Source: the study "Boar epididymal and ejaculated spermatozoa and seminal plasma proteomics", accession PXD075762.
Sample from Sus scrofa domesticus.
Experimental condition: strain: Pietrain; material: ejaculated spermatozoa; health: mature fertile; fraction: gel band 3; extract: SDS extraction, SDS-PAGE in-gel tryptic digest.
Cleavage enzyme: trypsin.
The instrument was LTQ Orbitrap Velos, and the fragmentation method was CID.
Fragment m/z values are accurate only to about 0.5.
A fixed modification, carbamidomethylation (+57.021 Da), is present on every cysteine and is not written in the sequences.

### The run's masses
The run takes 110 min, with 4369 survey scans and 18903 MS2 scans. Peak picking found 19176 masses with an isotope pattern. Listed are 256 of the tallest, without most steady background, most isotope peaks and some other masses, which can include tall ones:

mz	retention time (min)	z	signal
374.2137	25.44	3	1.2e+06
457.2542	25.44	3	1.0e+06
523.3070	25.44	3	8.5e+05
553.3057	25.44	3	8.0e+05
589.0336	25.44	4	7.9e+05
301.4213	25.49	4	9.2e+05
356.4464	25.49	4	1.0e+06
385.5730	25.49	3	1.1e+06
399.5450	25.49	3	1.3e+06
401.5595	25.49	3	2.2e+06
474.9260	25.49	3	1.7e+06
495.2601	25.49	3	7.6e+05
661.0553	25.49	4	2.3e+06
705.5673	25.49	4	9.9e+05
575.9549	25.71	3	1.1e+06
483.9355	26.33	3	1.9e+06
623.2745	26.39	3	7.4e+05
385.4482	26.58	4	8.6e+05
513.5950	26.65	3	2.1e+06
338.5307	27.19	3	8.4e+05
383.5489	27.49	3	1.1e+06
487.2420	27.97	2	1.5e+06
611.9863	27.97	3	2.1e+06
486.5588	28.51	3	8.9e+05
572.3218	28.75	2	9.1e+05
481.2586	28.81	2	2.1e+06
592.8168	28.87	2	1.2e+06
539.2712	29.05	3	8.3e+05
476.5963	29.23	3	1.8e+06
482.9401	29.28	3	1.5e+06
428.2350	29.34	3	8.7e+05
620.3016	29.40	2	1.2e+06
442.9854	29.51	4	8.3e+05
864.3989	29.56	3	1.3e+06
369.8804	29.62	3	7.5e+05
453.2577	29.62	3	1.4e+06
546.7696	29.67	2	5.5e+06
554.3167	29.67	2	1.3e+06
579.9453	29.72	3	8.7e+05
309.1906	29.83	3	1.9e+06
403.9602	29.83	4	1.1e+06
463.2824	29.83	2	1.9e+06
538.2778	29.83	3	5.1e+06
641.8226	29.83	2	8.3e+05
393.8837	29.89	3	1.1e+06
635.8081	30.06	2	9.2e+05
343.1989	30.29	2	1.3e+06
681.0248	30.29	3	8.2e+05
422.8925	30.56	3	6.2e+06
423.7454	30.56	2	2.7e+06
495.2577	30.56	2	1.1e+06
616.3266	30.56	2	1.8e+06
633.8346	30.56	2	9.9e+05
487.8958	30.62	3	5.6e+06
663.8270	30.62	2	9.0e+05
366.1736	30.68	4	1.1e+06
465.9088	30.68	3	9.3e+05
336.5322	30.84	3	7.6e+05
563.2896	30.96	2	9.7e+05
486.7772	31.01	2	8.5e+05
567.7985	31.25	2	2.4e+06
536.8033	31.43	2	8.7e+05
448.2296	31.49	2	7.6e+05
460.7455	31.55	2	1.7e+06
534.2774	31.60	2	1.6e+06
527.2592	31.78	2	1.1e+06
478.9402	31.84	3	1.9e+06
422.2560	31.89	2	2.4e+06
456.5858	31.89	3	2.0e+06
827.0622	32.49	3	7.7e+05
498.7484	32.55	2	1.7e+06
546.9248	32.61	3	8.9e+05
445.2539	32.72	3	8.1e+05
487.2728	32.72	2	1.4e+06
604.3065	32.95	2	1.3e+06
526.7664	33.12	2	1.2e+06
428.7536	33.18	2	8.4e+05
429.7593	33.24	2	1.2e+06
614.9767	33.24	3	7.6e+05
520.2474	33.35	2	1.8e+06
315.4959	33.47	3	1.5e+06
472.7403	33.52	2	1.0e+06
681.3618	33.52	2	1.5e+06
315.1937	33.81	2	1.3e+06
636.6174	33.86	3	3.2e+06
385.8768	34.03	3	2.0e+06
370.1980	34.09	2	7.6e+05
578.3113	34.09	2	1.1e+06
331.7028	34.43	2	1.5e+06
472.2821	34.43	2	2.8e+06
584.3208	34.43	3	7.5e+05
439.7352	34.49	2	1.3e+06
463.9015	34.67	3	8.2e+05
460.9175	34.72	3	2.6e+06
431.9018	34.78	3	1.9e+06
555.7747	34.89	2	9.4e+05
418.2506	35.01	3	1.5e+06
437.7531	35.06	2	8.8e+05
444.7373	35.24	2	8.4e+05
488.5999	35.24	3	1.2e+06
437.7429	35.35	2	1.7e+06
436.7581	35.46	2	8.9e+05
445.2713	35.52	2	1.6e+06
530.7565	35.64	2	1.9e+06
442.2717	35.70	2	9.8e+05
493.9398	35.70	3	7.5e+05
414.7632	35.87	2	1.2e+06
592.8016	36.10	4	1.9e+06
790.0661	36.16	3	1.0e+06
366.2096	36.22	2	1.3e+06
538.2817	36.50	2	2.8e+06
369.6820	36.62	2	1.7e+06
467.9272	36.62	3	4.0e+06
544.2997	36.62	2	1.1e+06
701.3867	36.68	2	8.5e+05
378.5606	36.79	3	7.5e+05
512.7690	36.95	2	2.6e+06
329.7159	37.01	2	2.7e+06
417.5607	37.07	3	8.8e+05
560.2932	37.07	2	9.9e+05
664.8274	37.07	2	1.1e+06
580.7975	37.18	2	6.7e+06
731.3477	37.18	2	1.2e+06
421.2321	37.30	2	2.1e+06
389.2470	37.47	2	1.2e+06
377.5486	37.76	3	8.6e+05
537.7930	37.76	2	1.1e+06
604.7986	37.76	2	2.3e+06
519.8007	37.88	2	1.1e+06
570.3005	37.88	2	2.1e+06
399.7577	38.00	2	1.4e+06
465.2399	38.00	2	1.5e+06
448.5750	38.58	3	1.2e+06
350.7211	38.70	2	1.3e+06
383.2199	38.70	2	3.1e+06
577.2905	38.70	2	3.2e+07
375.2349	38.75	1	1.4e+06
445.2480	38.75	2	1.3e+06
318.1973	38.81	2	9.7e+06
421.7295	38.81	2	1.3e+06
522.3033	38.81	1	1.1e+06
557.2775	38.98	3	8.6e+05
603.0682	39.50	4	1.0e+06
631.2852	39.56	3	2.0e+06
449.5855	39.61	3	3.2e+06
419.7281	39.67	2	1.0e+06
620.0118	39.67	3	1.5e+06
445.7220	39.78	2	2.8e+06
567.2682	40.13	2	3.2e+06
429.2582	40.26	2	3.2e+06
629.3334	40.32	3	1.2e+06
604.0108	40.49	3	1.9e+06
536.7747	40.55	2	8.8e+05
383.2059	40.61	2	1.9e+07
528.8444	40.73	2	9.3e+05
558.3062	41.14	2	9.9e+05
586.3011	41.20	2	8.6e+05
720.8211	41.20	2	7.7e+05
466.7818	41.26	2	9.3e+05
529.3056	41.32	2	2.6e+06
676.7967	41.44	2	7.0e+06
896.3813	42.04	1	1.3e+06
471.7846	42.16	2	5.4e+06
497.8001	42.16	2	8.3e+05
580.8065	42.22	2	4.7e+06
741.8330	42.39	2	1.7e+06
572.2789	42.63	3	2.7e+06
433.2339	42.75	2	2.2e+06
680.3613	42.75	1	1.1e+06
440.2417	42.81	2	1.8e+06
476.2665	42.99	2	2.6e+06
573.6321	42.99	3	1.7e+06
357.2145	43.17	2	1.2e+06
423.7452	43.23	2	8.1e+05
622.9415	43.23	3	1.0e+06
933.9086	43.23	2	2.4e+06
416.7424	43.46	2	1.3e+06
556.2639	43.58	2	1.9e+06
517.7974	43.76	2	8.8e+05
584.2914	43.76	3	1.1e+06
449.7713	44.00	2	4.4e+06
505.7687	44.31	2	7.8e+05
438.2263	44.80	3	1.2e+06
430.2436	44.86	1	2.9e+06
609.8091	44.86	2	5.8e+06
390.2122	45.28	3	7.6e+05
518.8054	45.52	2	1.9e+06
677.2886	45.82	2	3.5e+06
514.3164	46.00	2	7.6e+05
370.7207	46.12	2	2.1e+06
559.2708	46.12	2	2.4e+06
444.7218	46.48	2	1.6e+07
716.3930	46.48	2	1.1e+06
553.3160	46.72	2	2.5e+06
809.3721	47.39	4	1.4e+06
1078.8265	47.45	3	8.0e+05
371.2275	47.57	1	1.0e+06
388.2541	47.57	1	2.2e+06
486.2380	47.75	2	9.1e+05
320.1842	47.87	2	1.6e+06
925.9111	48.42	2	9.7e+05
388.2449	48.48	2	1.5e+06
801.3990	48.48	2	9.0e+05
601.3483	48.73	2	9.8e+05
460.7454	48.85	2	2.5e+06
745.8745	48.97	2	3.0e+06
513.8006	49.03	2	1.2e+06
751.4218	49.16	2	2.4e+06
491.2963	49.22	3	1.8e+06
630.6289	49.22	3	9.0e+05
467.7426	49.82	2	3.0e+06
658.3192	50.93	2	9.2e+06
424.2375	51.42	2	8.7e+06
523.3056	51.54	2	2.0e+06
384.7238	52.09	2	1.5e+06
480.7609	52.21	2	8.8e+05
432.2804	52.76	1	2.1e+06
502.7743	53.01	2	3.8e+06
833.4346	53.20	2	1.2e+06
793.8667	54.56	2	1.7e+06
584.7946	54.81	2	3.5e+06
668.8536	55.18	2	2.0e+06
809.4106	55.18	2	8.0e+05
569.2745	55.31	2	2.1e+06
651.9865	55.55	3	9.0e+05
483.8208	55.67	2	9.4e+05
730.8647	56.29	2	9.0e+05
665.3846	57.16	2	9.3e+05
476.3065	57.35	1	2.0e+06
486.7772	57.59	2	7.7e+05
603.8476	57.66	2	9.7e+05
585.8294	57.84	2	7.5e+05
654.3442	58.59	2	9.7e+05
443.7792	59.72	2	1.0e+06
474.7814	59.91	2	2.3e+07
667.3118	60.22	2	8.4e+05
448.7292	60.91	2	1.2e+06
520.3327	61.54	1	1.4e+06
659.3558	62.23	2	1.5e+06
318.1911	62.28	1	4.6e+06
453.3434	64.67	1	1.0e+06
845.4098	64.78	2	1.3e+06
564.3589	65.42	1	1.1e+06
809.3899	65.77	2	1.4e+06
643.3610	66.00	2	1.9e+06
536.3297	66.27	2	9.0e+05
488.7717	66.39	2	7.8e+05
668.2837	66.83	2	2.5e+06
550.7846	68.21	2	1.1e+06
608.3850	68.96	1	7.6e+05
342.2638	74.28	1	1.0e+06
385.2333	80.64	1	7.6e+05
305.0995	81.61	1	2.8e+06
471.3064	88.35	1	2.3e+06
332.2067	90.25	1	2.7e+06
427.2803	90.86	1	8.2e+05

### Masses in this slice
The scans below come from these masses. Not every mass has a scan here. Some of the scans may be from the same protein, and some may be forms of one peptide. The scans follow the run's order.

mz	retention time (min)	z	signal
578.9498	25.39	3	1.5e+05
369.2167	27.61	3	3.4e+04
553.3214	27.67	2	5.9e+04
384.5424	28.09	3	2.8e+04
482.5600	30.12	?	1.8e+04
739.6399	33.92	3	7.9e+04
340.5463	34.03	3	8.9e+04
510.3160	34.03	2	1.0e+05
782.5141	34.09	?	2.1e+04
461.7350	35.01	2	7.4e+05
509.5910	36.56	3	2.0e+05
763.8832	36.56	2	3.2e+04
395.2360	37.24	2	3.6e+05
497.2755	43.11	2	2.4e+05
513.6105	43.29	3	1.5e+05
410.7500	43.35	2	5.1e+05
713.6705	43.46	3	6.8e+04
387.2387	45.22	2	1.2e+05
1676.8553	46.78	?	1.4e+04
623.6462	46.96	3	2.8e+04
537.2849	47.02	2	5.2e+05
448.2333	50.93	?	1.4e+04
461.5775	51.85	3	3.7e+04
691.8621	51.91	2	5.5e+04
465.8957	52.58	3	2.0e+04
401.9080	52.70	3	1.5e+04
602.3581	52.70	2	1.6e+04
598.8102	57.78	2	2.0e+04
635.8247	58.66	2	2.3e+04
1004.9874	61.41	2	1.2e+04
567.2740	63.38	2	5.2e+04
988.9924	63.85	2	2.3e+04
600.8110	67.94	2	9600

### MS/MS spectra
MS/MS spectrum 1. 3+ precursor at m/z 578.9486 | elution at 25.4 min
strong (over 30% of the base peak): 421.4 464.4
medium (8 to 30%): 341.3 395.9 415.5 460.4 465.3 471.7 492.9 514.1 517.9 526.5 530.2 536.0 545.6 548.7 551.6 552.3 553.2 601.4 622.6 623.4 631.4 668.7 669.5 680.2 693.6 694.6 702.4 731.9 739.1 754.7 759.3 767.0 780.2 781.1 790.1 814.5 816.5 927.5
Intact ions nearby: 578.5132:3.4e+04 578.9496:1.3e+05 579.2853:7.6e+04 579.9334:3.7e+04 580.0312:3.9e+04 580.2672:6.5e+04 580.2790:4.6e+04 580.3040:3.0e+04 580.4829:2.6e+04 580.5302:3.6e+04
Peaks accounted for:
  395.9 y7^2+
  460.4 y8^2+
  517.9 y9^2+
  631.4 y11^2+
  421.4 y11^3+
  816.5 b8
  552.3 b11^2+
  781.1 b15^2+
  464.4 b9-H2O^2+
Putative peptide: ASSLDARDEASEATRR
Conf.: almost certain
Source protein: Serine/threonine-protein phosphatase 4 regulatory subunit 1 (A0A480IL34)

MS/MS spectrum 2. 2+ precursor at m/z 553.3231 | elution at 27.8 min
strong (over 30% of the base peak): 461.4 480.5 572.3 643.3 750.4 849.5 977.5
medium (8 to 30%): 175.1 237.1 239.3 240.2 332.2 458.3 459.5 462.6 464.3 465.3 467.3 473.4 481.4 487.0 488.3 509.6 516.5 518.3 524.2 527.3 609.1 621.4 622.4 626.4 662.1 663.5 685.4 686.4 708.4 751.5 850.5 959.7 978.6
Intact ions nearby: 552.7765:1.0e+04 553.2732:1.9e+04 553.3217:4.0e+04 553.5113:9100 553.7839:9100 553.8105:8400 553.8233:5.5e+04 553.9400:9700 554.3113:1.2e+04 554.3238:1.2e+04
Peaks accounted for:
  175.1 y1
  458.3 y4
  621.4 y5
  750.4 y6
  849.5 y7
  977.5 y8
  480.5 y8-H2O^2+
  240.2 b2-NH3
  467.3 b4-H2O
  751.5 y6 M+1
  850.5 y7 M+1
  978.6 y8 M+1
Putative peptide: KQVEYAVLR
Conf.: almost certain
Source protein: Radial spoke head 10 homolog B (A0A8D0X579)

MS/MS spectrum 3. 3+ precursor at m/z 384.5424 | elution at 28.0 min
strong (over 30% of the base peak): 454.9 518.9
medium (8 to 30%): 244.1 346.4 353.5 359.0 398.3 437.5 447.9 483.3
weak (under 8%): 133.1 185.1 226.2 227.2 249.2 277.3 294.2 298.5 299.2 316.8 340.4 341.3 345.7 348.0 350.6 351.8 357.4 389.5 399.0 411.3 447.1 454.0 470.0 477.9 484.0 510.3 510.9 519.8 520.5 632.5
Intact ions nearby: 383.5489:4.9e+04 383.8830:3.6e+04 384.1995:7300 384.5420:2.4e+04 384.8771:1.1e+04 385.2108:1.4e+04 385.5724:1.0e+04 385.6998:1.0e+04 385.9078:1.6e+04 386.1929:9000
Peaks accounted for:
  632.5 y5
  316.8 y5^2+
  398.3 y6^2+
  454.9 y7^2+
  518.9 y8^2+
  346.4 y8^3+
  244.1 b2
Putative peptide: DQIYPM(ox)KLK
Conf.: more likely than not
Source protein: RAN binding protein 17 (RANBP17, A0A4X1U598), if the peptide is right

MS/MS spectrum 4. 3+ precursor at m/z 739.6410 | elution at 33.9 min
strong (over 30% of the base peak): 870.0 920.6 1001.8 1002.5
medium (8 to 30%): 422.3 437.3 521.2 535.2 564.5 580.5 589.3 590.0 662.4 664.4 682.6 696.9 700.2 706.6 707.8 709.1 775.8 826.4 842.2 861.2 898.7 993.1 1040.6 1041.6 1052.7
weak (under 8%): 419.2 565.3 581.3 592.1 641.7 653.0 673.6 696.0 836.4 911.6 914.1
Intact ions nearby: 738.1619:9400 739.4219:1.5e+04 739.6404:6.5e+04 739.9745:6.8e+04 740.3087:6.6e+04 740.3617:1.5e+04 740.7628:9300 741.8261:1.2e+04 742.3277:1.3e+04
Peaks accounted for:
  422.3 y3
  535.2 y4
  664.4 y5
  836.4 y7
  775.8 y13^2+
  826.4 y14^2+
  870.0 y15^2+
  580.5 y15^3+
  920.6 y16^2+
  1001.8 y17^2+
  1052.7 y18^2+
  842.2 b15^2+
  898.7 b16^2+
Putative peptide: LTYTSTDEHDAM(ox)DGELSCR
Conf.: almost certain
Source protein: RAN binding protein 17 (RANBP17, A0A4X1U598)

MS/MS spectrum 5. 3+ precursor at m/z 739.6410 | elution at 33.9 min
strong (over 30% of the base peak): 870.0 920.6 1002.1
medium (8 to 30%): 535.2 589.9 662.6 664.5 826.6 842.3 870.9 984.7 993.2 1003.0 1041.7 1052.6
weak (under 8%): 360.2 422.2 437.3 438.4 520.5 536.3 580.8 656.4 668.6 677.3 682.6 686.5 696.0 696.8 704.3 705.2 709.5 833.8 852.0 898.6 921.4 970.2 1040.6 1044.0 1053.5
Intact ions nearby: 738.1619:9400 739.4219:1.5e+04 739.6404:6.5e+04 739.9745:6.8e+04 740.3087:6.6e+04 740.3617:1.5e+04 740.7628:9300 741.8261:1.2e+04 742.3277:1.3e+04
Same precursor as scan 4 and at about the same time. Recurring here: that scan's y3, y4, y5, y14^2+, y15^2+, y16^2+, y17^2+ and y18^2+.
Peaks accounted for:
  422.2 y3
  535.2 y4
  664.5 y5
  826.6 y14^2+
  870.0 y15^2+
  920.6 y16^2+
  1002.1 y17^2+
  1052.6 y18^2+
  842.3 b15^2+
  898.6 b16^2+
  704.3 y6-NH3
  360.2 b3-H2O
  536.3 y4 M+1
Putative peptide: LTYTSTDEHDAM(ox)DGELSCR
Conf.: highly likely
Source protein: RAN binding protein 17 (RANBP17, A0A4X1U598)

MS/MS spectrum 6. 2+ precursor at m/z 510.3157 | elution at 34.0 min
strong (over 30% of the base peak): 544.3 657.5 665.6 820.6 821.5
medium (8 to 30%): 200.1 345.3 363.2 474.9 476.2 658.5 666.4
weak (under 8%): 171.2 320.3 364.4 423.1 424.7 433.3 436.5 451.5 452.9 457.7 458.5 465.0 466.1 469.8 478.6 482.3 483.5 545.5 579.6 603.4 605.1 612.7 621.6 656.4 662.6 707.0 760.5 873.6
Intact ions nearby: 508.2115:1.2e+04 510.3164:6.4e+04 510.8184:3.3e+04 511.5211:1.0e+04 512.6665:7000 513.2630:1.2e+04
Peaks accounted for:
  544.3 y5
  657.5 y6
  820.6 y7
  474.9 y8^2+
  200.1 b2
  363.2 b3
  476.2 b4
  760.5 b7
  873.6 b8
  345.3 b3-H2O
  458.5 b4-H2O
  364.4 b3 M+1
  545.5 y5 M+1
  658.5 y6 M+1
  821.5 y7 M+1
Putative peptide: AKYLGNLIK
Conf.: almost certain
Source protein: RAN binding protein 17 (RANBP17, A0A4X1U598)

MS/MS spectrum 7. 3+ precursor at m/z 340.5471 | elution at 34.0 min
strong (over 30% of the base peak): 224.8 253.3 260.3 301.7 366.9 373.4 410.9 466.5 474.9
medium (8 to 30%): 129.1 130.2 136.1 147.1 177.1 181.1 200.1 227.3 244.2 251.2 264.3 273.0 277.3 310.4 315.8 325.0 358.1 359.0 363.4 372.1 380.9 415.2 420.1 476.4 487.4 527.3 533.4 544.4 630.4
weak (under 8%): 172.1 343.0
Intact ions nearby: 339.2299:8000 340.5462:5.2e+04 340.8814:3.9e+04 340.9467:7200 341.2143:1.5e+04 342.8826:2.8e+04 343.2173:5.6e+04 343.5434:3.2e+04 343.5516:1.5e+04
Same neutral mass as scan 6, at another charge and at about the same time. Recurring here: that scan's b3, b4, y5 and y8^2+.
Peaks accounted for:
  147.1 y1
  260.3 y2
  373.4 y3
  487.4 y4
  244.2 y4^2+
  544.4 y5
  273.0 y5^2+
  410.9 y7^2+
  474.9 y8^2+
  363.4 b3
  476.4 b4
  533.4 b5
  380.9 b7^2+
  527.3 y5-NH3
  172.1 a2
  136.1 imm(Y)
Putative peptide: AKYLGNLIK
Conf.: almost certain
Source protein: RAN binding protein 17 (RANBP17, A0A4X1U598)

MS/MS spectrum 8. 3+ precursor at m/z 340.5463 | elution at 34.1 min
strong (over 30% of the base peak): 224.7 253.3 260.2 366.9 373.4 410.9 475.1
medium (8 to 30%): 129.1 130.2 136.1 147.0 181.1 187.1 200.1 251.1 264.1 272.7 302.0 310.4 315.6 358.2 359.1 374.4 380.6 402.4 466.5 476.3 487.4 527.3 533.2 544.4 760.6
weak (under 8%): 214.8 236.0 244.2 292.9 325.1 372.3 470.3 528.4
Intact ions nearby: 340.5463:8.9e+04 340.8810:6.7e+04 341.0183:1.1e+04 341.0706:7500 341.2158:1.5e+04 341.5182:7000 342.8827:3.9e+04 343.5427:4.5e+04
Same neutral mass as scan 6, at another charge and at about the same time. The peaks in common include that scan's b2, y5 and y8^2+.
Peaks accounted for:
  147.0 y1
  260.2 y2
  373.4 y3
  187.1 y3^2+
  487.4 y4
  244.2 y4^2+
  544.4 y5
  272.7 y5^2+
  410.9 y7^2+
  475.1 y8^2+
  200.1 b2
  533.2 b5
  380.6 b7^2+
  129.1 y1-H2O
  470.3 y4-NH3
  527.3 y5-NH3
  136.1 imm(Y)
  374.4 y3 M+1
  528.4 y5-NH3 M+1
Putative peptide: AKYLGNLIK
Conf.: almost certain
Source protein: RAN binding protein 17 (RANBP17, A0A4X1U598)

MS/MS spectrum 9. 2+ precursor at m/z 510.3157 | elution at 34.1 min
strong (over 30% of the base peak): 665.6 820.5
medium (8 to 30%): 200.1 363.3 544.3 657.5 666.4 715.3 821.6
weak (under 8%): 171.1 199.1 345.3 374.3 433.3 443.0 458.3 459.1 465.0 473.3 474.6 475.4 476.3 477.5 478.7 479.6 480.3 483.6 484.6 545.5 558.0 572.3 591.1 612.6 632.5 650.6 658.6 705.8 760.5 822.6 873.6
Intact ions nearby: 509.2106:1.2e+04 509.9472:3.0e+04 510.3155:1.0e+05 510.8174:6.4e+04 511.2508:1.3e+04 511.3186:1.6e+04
The same precursor as scan 6 and at about the same time. Shared peaks include that scan's b2, b3, b4, b7, b8, y5, y6 and y7.
Peaks accounted for:
  544.3 y5
  657.5 y6
  820.5 y7
  200.1 b2
  363.3 b3
  476.3 b4
  760.5 b7
  873.6 b8
  345.3 b3-H2O
  458.3 b4-H2O
  545.5 y5 M+1
  658.6 y6 M+1
  821.6 y7 M+1
Putative peptide: AKYLGNLIK
Conf.: almost certain
Source protein: RAN binding protein 17 (RANBP17, A0A4X1U598)

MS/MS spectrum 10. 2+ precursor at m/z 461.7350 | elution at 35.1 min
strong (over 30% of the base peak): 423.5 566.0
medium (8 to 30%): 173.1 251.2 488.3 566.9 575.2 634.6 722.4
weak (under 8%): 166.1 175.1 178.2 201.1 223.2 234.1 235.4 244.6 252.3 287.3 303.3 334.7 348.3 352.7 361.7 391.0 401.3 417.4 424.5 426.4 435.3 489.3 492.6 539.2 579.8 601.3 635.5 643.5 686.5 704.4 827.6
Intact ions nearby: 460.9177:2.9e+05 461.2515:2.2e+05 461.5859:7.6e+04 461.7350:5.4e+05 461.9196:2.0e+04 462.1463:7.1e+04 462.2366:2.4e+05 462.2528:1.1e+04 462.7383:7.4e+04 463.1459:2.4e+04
Peaks accounted for:
  175.1 y1
  401.3 y3
  488.3 y4
  244.6 y4^2+
  575.2 y5
  722.4 y6
  361.7 y6^2+
  201.1 b2
  348.3 b3
  435.3 b4
  704.4 y6-H2O
  173.1 a2
  489.3 y4 M+1
Putative peptide: SLFSSPER
Conf.: almost certain
Source protein: RAN binding protein 17 (RANBP17, A0A4X1U598)

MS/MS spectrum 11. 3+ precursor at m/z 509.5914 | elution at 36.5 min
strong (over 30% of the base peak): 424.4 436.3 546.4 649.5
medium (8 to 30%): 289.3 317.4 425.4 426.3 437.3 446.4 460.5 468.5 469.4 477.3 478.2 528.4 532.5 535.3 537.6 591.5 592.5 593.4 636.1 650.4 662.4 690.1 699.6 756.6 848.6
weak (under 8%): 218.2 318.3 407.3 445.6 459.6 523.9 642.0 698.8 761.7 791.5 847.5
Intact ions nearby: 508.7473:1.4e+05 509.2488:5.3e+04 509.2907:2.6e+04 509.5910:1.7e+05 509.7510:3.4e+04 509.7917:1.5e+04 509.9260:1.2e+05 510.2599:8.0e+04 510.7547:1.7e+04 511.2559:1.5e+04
Peaks accounted for:
  289.3 y2
  436.3 y3
  535.3 y4
  649.5 y5
  591.5 b5
  662.4 b6
  546.4 b10^2+
  847.5 y7-H2O
  424.4 y7-H2O^2+
  437.3 y3 M+1
  650.4 y5 M+1
Putative peptide: LDKYAASENVFNR
Conf.: almost certain
Source protein: Serine/threonine-protein phosphatase 4 regulatory subunit 1 (A0A480IL34)

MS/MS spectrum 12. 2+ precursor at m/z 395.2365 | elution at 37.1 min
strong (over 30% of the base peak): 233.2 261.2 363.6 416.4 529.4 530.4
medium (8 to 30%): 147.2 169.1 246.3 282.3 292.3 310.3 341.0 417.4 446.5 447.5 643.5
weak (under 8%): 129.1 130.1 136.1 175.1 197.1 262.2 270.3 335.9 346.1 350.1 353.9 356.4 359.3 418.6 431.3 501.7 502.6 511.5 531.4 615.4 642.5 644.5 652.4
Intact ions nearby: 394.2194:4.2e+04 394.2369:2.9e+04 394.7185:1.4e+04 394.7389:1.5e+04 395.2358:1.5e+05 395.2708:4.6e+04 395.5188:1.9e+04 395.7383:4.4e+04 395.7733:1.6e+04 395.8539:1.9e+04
Peaks accounted for:
  175.1 y1
  246.3 y2
  359.3 y3
  416.4 y4
  529.4 y5
  642.5 y6
  261.2 b2
  431.3 b4
  615.4 b6
  511.5 y5-H2O
  356.4 b3-H2O
  233.2 a2
  417.4 y4 M+1
  530.4 y5 M+1
Putative peptide: M(ox)LIGLAR
Conf.: almost certain
Source protein: RAN binding protein 17 (RANBP17, A0A4X1U598)

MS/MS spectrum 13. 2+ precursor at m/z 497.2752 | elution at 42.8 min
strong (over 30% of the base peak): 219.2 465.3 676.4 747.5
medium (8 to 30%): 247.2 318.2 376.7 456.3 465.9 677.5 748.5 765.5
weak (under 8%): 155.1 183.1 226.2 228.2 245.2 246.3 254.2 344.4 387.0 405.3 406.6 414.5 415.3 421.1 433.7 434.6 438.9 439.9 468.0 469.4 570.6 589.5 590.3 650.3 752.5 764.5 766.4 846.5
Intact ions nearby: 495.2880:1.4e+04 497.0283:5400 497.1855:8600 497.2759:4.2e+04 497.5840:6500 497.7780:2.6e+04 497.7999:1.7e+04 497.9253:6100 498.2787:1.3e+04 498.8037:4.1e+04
Peaks accounted for:
  589.5 y5
  676.4 y6
  747.5 y7
  846.5 y8
  247.2 b2
  318.2 b3
  405.3 b4
  228.2 y2-H2O
  219.2 a2
  677.5 y6 M+1
  748.5 y7 M+1
Putative peptide: M(ox)VASVPFVK
Conf.: almost certain
Source protein: RAN binding protein 17 (RANBP17, A0A4X1U598)

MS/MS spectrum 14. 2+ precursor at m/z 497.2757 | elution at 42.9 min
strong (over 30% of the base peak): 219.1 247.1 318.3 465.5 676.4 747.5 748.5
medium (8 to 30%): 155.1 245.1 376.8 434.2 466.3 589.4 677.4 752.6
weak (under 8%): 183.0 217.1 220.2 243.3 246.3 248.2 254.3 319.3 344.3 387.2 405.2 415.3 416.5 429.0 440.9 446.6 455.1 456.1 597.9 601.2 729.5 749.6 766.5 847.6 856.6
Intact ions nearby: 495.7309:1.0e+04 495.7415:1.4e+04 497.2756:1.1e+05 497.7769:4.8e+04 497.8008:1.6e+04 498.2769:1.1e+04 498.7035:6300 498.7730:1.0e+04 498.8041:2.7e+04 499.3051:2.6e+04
The same precursor as scan 13 and at about the same time. Shared peaks include scan 13's b2, b3, b4, y5, y6 and y7.
Peaks accounted for:
  246.3 y2
  589.4 y5
  676.4 y6
  747.5 y7
  247.1 b2
  318.3 b3
  405.2 b4
  847.6 b8
  729.5 y7-H2O
  387.2 b4-H2O
  219.1 a2
  677.4 y6 M+1
Putative peptide: M(ox)VASVPFVK
Conf.: almost certain
Source protein: RAN binding protein 17 (RANBP17, A0A4X1U598)

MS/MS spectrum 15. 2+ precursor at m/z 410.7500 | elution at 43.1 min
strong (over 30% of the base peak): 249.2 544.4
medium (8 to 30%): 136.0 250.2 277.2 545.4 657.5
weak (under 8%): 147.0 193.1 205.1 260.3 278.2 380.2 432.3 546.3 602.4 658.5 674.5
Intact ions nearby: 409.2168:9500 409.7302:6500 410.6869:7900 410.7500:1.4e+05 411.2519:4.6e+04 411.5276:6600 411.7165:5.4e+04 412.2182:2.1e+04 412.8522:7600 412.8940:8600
Compared with scan 6, the neutral mass is about 199.13 Da lighter. Shared peaks include that scan's y5 and y6. Shifted by that mass: scan 6's b4 to 277.2 (b2 here), b8 to 674.5 (b6 here).
Peaks accounted for:
  260.3 y2
  544.4 y5
  657.5 y6
  277.2 b2
  674.5 b6
  249.2 a2
  545.4 y5 M+1
  658.5 y6 M+1
Putative peptide: YLGNLIK
Conf.: almost certain
Source protein: RAN binding protein 17 (RANBP17, A0A4X1U598)

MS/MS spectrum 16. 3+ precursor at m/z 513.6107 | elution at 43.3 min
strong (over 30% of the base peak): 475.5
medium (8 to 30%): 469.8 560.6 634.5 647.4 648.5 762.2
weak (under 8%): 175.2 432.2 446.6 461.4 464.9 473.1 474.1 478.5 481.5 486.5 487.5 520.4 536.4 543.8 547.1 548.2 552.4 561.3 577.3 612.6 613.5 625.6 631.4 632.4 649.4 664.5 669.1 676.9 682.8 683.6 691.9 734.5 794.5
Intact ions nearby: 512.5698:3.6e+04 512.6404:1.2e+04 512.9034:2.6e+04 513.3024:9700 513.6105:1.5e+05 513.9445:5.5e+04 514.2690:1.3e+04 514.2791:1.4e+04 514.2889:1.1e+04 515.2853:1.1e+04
Peaks accounted for:
  175.2 y1
  478.5 y3
  577.3 y4
  664.5 y5
  446.6 y7^2+
  634.5 y10^2+
  475.5 y11^3+
  520.4 b4
  762.2 b6
  647.4 y5-NH3
  631.4 b5-NH3
  560.6 y4-NH3 or y9^2+
Putative peptide: DRFTQNLSVFRR
Conf.: almost certain
Source protein: RAN binding protein 17 (RANBP17, A0A4X1U598)

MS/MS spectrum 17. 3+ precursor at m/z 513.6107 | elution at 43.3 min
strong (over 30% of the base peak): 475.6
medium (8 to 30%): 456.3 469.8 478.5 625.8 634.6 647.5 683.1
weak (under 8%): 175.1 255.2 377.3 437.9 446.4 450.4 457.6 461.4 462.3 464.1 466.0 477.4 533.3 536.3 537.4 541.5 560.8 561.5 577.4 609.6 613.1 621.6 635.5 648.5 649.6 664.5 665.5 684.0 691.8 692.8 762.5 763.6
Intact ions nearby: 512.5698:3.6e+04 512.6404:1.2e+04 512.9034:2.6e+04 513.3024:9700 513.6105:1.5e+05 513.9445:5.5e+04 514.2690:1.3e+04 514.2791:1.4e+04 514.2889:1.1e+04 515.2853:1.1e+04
The same precursor as scan 16 and at about the same time. Shared peaks include scan 16's b6, y3, y4, y5, y7^2+, y10^2+ and y11^3+.
Peaks accounted for:
  478.5 y3
  577.4 y4
  664.5 y5
  446.4 y7^2+
  634.6 y10^2+
  475.6 y11^3+
  762.5 b6
  683.1 b11^2+
  647.5 y5-NH3
  625.8 y10-H2O^2+
  255.2 b2-NH3
  763.6 b6 M+1
Putative peptide: DRFTQNLSVFRR
Conf.: almost certain
Source protein: RAN binding protein 17 (RANBP17, A0A4X1U598)

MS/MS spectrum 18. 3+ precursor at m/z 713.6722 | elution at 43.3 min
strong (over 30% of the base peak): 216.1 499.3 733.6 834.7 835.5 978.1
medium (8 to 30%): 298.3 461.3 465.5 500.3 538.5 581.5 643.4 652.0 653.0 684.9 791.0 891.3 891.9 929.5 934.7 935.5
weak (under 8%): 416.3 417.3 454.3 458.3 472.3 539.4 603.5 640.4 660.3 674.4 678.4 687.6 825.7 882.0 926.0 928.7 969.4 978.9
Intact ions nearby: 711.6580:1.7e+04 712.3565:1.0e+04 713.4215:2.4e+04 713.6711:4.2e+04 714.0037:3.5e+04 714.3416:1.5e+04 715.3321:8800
Peaks accounted for:
  461.3 y5
  929.5 y9
  465.5 y9^2+
  603.5 y11^2+
  652.0 y12^2+
  733.6 y13^2+
  791.0 y14^2+
  834.7 y15^2+
  891.3 y16^2+
  978.1 y18^2+
  684.9 y19^3+
  472.3 b5
  674.4 b7
  825.7 y15-H2O^2+
  882.0 y16-H2O^2+
  454.3 b5-H2O
  934.7 y17^2+ or b9
Putative peptide: SPSSLSDYPEFPKQDGSAAR
Conf.: almost certain
Source protein: Radial spoke head 10 homolog B (A0A8D0X579)

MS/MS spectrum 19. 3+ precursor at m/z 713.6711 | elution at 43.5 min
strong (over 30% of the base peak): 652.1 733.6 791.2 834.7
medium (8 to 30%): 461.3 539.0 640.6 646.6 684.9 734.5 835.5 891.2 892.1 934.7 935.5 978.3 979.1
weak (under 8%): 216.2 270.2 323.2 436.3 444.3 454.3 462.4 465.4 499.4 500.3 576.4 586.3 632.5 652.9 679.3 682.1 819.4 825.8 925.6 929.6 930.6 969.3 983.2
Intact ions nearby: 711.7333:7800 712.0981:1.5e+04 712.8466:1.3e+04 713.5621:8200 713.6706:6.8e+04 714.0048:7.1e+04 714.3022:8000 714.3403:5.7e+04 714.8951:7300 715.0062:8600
Same precursor as scan 18 and at about the same time. The peaks in common include that scan's y9^2+, y12^2+, y13^2+, y14^2+, y15^2+, y16^2+, y18^2+ and y19^3+.
Peaks accounted for:
  461.3 y5
  576.4 y6
  929.6 y9
  465.4 y9^2+
  539.0 y10^2+
  652.1 y12^2+
  733.6 y13^2+
  791.2 y14^2+
  834.7 y15^2+
  891.2 y16^2+
  934.7 y17^2+
  978.3 y18^2+
  684.9 y19^3+
  983.2 b19^2+
  925.6 y17-H2O^2+
  454.3 b5-H2O
  819.4 b8-H2O
  462.4 y5 M+1
  930.6 y9 M+1
Putative peptide: SPSSLSDYPEFPKQDGSAAR
Conf.: almost certain
Source protein: Radial spoke head 10 homolog B (A0A8D0X579)

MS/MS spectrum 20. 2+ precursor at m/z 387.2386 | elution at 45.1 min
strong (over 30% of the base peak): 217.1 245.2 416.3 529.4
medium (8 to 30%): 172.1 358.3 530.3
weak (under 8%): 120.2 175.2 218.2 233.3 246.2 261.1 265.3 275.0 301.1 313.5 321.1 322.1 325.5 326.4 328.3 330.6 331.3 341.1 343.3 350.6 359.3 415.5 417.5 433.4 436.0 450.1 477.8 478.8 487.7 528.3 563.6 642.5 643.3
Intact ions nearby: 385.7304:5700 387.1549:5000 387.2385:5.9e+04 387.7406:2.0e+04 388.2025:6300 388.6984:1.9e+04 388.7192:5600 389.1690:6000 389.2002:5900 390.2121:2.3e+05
Compared with scan 12, the neutral mass is about 16.00 Da lighter. The peaks in common include scan 12's y2, y3, y4, y5 and y6. Shifted by that mass: that scan's b2 to 245.2.
Peaks accounted for:
  246.2 y2
  359.3 y3
  416.3 y4
  529.4 y5
  265.3 y5^2+
  642.5 y6
  245.2 b2
  358.3 b3
  217.1 a2
  417.5 y4 M+1
  530.3 y5 M+1
Putative peptide: MLIGLAR
Conf.: almost certain
Source protein: RAN binding protein 17 (RANBP17, A0A4X1U598)

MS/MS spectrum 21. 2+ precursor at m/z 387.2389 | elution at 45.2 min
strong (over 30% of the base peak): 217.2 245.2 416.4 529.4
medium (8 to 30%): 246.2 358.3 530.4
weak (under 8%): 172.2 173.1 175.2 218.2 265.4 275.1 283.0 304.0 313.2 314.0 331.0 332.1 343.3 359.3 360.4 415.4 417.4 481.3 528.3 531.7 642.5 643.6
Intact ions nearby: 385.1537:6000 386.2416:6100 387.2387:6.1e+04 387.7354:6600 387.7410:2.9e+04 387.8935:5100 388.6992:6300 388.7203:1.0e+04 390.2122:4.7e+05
The same precursor as scan 20 and at about the same time. Recurring here: that scan's b2, b3, y2, y3, y4, y5, y5^2+ and y6.
Peaks accounted for:
  246.2 y2
  359.3 y3
  416.4 y4
  529.4 y5
  265.4 y5^2+
  642.5 y6
  245.2 b2
  358.3 b3
  528.3 b5
  217.2 a2
  360.4 y3 M+1
  417.4 y4 M+1
  530.4 y5 M+1
  643.6 y6 M+1
Putative peptide: MLIGLAR
Conf.: almost certain
Source protein: RAN binding protein 17 (RANBP17, A0A4X1U598)

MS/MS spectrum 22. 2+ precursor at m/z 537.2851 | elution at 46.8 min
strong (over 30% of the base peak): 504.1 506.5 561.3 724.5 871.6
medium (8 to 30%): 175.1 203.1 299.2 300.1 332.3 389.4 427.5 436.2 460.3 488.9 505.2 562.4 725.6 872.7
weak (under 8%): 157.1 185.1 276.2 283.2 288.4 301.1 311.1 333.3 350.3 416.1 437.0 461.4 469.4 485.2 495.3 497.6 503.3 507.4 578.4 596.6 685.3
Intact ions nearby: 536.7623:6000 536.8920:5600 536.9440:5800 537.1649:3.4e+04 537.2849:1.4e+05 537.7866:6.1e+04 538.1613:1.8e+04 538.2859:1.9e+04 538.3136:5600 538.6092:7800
Peaks accounted for:
  276.2 y2
  389.4 y3
  460.3 y4
  561.3 y5
  724.5 y6
  871.6 y7
  436.2 y7^2+
  203.1 b2
  350.3 b3
  685.3 b6
  157.1 y1-H2O
  427.5 y7-H2O^2+
  185.1 b2-H2O
  332.3 b3-H2O
  495.3 b4-H2O
  485.2 a4
  175.1 y1 or a2
  461.4 y4 M+1
  562.4 y5 M+1
  725.6 y6 M+1
  872.7 y7 M+1
Putative peptide: TTFYTALTR
Conf.: almost certain
Source protein: RAN binding protein 17 (RANBP17, A0A4X1U598)

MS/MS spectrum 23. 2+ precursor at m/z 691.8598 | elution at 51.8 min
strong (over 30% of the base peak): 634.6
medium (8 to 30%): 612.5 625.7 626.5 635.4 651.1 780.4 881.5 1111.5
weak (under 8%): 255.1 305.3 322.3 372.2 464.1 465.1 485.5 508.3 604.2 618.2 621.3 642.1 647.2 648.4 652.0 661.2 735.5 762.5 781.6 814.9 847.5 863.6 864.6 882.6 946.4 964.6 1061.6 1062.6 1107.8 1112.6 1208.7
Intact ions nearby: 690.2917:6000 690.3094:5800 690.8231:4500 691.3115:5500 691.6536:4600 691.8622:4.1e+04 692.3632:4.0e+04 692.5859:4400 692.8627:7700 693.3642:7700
Relative to scan 16, the neutral mass is about 156.11 Da lighter. The peaks in common include that scan's b6. Moved by the same mass: that scan's y3 to 322.3 (y2 here), y5 to 508.3 (y4 here).
Peaks accounted for:
  322.3 y2
  508.3 y4
  621.3 y5
  735.5 y6
  863.6 y7
  964.6 y8
  1111.5 y9
  634.6 y10^2+
  648.4 b5
  762.5 b6
  1061.6 b9
  1208.7 b10
  305.3 y2-NH3
  946.4 y8-H2O
  625.7 y10-H2O^2+
  255.1 b2-NH3
  847.5 a7
  864.6 y7 M+1
  1112.6 y9 M+1
Putative peptide: DRFTQNLSVFR
Conf.: almost certain
Source protein: RAN binding protein 17 (RANBP17, A0A4X1U598)

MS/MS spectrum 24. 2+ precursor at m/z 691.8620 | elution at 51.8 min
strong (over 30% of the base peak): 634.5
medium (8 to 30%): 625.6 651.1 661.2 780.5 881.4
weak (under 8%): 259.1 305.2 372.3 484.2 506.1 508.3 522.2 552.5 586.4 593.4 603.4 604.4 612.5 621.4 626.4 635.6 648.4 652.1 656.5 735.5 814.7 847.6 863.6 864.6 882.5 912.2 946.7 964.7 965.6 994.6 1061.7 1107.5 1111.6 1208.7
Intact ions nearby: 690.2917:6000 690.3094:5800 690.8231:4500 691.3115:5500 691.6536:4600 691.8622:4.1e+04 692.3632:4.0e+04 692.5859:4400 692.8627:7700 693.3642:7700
Same precursor as scan 23 and at about the same time. Shared peaks include scan 23's b10, y4, y5, y6, y7, y8, y9 and y10^2+.
Peaks accounted for:
  508.3 y4
  621.4 y5
  735.5 y6
  863.6 y7
  964.7 y8
  1111.6 y9
  634.5 y10^2+
  648.4 b5
  1061.7 b9
  1208.7 b10
  305.2 y2-NH3
  603.4 y5-H2O
  604.4 y5-NH3
  946.7 y8-H2O
  625.6 y10-H2O^2+
  864.6 y7 M+1
Putative peptide: DRFTQNLSVFR
Conf.: almost certain
Source protein: RAN binding protein 17 (RANBP17, A0A4X1U598)

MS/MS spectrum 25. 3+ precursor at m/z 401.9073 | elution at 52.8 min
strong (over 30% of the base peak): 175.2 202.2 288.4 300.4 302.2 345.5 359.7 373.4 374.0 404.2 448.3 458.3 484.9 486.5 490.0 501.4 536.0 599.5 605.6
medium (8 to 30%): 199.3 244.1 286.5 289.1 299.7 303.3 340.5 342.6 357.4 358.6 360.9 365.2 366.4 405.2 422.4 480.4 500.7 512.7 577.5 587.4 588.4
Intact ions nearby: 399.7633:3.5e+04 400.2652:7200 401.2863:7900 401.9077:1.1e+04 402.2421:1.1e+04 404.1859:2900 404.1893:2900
Peaks accounted for:
  458.3 y4
  605.6 y5
  359.7 y6^2+
  486.5 b4
  599.5 b5
  300.4 b5^2+
  374.0 b6^2+
  340.5 y3-NH3 or b3-NH3
  357.4 y3 or b3
Putative peptide: SRLEIFTLPK
Conf.: almost certain
Source protein: Cilia- and flagella-associated protein 43 (CFAP43, A0A4X1TIZ5)

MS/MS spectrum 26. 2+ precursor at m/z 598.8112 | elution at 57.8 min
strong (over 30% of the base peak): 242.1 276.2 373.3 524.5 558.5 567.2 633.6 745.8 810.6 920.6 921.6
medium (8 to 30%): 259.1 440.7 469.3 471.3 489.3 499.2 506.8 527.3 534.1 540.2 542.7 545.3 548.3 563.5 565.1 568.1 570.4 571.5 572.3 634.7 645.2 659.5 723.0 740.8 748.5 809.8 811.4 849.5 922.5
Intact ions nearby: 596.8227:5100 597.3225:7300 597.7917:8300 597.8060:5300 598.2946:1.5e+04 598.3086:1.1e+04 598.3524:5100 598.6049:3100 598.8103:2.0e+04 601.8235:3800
Peaks accounted for:
  373.3 y3
  633.6 y5
  748.5 y6
  849.5 y7
  920.6 y8
  276.2 b2
  259.1 b2-NH3
  545.3 b5-H2O
  921.6 y8 M+1
Putative peptide: FQATDFITPR selected as M+1
Conf.: almost certain
Source protein: Cilia- and flagella-associated protein 43 (CFAP43, A0A4X1TIZ5)

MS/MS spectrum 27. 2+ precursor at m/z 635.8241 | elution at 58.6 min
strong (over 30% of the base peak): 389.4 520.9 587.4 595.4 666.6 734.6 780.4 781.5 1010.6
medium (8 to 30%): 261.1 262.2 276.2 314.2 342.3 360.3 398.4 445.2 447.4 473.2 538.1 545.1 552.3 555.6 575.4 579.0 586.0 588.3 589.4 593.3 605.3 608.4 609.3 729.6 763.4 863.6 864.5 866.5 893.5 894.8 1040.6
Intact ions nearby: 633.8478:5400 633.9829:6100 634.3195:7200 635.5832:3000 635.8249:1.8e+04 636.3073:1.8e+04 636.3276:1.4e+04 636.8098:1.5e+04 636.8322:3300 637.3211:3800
Peaks accounted for:
  276.2 y2
  389.4 y3
  552.3 y4
  666.6 y5
  780.4 y6
  893.5 y7
  447.4 y7^2+
  1040.6 y8
  520.9 y8^2+
  605.3 b5
  473.2 b4-H2O
  781.5 y6 M+1
Putative peptide: ETFLNNYLTR
Conf.: almost certain
Source protein: Cilia- and flagella-associated protein 43 (CFAP43, A0A4X1TIZ5)

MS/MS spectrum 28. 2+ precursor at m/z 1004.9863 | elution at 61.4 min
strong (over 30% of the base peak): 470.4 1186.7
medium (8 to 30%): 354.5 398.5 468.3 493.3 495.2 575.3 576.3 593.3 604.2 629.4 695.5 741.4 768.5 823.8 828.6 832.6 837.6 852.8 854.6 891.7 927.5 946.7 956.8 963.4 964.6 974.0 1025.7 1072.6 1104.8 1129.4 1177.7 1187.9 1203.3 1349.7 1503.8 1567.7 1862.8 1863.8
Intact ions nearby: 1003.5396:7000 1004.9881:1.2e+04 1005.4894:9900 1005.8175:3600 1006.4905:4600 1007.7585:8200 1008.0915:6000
Peaks accounted for:
  470.4 y4
  832.6 y7
  1129.4 y10
  1186.7 y11
  1349.7 y12
  1567.7 y13
  1177.7 b10
  1862.8 b16
  1863.8 b16 M+1
Putative peptide: AIEQW(diox)YGEPACTTPILK
Conf.: about even
Source protein: RAN binding protein 17 (RANBP17, A0A4X1U598), if the peptide is right

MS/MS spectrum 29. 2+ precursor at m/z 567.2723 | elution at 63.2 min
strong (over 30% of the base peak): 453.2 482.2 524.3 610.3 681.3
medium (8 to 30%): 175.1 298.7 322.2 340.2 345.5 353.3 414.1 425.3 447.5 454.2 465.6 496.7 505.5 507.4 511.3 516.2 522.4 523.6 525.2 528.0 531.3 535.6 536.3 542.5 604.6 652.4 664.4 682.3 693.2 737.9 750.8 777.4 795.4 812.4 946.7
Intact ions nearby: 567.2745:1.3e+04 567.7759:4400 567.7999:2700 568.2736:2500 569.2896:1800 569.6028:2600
Peaks accounted for:
  175.1 y1
  322.2 y2
  482.2 y3
  610.3 y4
  681.3 y5
  447.5 y7^2+
  340.2 b3
  453.2 b4
  524.3 b5
  652.4 b6
  812.4 b7
  777.4 y6-NH3
  795.4 b7-NH3
  454.2 b4 M+1
  525.2 b5 M+1
  682.3 y5 M+1
Putative peptide: (pyro)-QEVLAQCFR
Conf.: almost certain
Source protein: RAN binding protein 17 (RANBP17, A0A4X1U598)

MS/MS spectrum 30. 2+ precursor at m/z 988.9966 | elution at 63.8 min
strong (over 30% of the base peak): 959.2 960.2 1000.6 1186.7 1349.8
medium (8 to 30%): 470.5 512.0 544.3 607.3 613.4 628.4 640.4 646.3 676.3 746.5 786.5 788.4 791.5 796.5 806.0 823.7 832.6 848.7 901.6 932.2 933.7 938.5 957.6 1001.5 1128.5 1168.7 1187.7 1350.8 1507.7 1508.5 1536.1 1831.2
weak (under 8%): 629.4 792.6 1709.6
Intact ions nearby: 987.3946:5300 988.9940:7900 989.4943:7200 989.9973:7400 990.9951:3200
Peaks accounted for:
  470.5 y4
  832.6 y7
  1000.6 y9
  1186.7 y11
  1349.8 y12
  628.4 b5
  791.5 b6
  848.7 b7
  1507.7 b13
  1831.2 b16
  1168.7 y11-H2O
  823.7 y14-H2O^2+
  1128.5 b10-NH3
  792.6 b6 M+1
  1001.5 y9 M+1
  1187.7 y11 M+1
  1350.8 y12 M+1
Putative peptide: AIEQWYGEPACTTPILK
Conf.: almost certain
Source protein: RAN binding protein 17 (RANBP17, A0A4X1U598)

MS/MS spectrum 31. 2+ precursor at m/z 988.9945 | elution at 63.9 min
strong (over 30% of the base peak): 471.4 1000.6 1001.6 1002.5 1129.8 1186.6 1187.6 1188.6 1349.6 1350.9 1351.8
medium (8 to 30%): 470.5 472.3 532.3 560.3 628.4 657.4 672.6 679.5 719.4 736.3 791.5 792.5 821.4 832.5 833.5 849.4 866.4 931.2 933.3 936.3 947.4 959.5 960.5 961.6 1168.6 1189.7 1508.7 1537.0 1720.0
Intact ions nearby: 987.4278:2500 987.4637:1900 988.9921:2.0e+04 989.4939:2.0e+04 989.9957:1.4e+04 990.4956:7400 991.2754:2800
The same precursor as scan 30 and at about the same time. Recurring here: scan 30's b5, b6, y4, y7, y9, y11 and y12.
Peaks accounted for:
  470.5 y4
  672.6 y6
  832.5 y7
  1000.6 y9
  1129.8 y10
  1186.6 y11
  1349.6 y12
  628.4 b5
  791.5 b6
  1168.6 y11-H2O
  959.5 b8-H2O
Putative peptide: AIEQWYGEPACTTPILK
Conf.: highly likely
Source protein: RAN binding protein 17 (RANBP17, A0A4X1U598)

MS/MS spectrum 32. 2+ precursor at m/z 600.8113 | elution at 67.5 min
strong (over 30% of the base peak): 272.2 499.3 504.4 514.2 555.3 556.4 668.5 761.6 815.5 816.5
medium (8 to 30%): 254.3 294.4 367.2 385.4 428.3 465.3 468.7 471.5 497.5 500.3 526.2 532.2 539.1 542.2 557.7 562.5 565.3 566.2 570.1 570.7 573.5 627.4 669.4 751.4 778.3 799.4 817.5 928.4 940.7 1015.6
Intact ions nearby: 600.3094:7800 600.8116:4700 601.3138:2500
Peaks accounted for:
  555.3 y4
  668.5 y5
  815.5 y6
  928.4 y7
  1015.6 y8
  272.2 b3
  385.4 b4
  532.2 b5
  254.3 b3-H2O
  367.2 b4-H2O
  514.2 b5-H2O
  627.4 b6-H2O
  669.4 y5 M+1
  816.5 y6 M+1
Putative peptide: SPSLFLCFTK selected as M+1
Conf.: almost certain
Source protein: Radial spoke head 10 homolog B (A0A8D0X579)

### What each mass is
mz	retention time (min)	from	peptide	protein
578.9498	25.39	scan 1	ASSLDARDEASEATRR	Serine/threonine-protein phosphatase 4 regulatory subunit 1 (A0A480IL34)
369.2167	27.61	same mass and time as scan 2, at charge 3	KQVEYAVLR	Radial spoke head 10 homolog B (A0A8D0X579)
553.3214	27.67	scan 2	KQVEYAVLR	Radial spoke head 10 homolog B (A0A8D0X579)
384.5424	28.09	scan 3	DQIYPM(ox)KLK (uncertain)	RANBP17, if the peptide is right
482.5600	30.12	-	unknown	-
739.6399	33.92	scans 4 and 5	LTYTSTDEHDAM(ox)DGELSCR	RANBP17
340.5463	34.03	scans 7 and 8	AKYLGNLIK	RANBP17
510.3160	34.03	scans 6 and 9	AKYLGNLIK	RANBP17
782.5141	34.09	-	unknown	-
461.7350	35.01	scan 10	SLFSSPER	RANBP17
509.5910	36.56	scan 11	LDKYAASENVFNR	Serine/threonine-protein phosphatase 4 regulatory subunit 1 (A0A480IL34)
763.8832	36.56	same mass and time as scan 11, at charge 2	LDKYAASENVFNR	Serine/threonine-protein phosphatase 4 regulatory subunit 1 (A0A480IL34)
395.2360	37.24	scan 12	M(ox)LIGLAR	RANBP17
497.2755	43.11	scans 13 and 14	M(ox)VASVPFVK	RANBP17
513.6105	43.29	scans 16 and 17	DRFTQNLSVFRR	RANBP17
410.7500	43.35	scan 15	YLGNLIK	RANBP17
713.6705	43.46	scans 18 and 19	SPSSLSDYPEFPKQDGSAAR	Radial spoke head 10 homolog B (A0A8D0X579)
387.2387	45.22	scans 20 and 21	MLIGLAR	RANBP17
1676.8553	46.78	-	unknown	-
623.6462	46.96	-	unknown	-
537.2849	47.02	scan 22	TTFYTALTR	RANBP17
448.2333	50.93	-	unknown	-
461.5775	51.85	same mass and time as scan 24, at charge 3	DRFTQNLSVFR	RANBP17
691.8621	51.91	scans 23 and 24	DRFTQNLSVFR	RANBP17
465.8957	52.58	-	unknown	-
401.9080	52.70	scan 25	SRLEIFTLPK	CFAP43
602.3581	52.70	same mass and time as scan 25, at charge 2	SRLEIFTLPK	CFAP43
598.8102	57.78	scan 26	FQATDFITPR selected as M+1	CFAP43
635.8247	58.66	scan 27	ETFLNNYLTR	CFAP43
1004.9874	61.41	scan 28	AIEQW(diox)YGEPACTTPILK (only a guess)	RANBP17, if the peptide is right
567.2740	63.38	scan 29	(pyro)-QEVLAQCFR	RANBP17
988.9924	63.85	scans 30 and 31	AIEQWYGEPACTTPILK	RANBP17
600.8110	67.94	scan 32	SPSLFLCFTK selected as M+1	Radial spoke head 10 homolog B (A0A8D0X579)

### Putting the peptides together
- Scans 1 and 11: 2 peptides of Serine/threonine-protein phosphatase 4 regulatory subunit 1 (A0A480IL34). These scans cover residues 51-63 and 529-544 of its 942 residues.
- Scans 2, 18, 19 and 32: 3 peptides of Radial spoke head 10 homolog B (A0A8D0X579). These scans cover residues 18-37, 413-421 and 519-528 of its 971 residues.
- Scans 4, 5, 6, 7, 8, 9, 10, 12, 13, 14, 15, 16, 17, 20, 21, 22, 23, 24, 29, 30 and 31: 11 peptides of RAN binding protein 17 (RANBP17, A0A4X1U598). These scans cover residues 292-308, 386-394, 507-525, 685-693, 736-742, 775-791, 1052-1060 and 1076-1087 of its 1108 residues. Scans 3 and 28 may belong here too.
- Scans 25, 26 and 27: 3 peptides of Cilia- and flagella-associated protein 43 (CFAP43, A0A4X1TIZ5). These scans cover residues 390-399, 549-558 and 1242-1251 of its 1665 residues.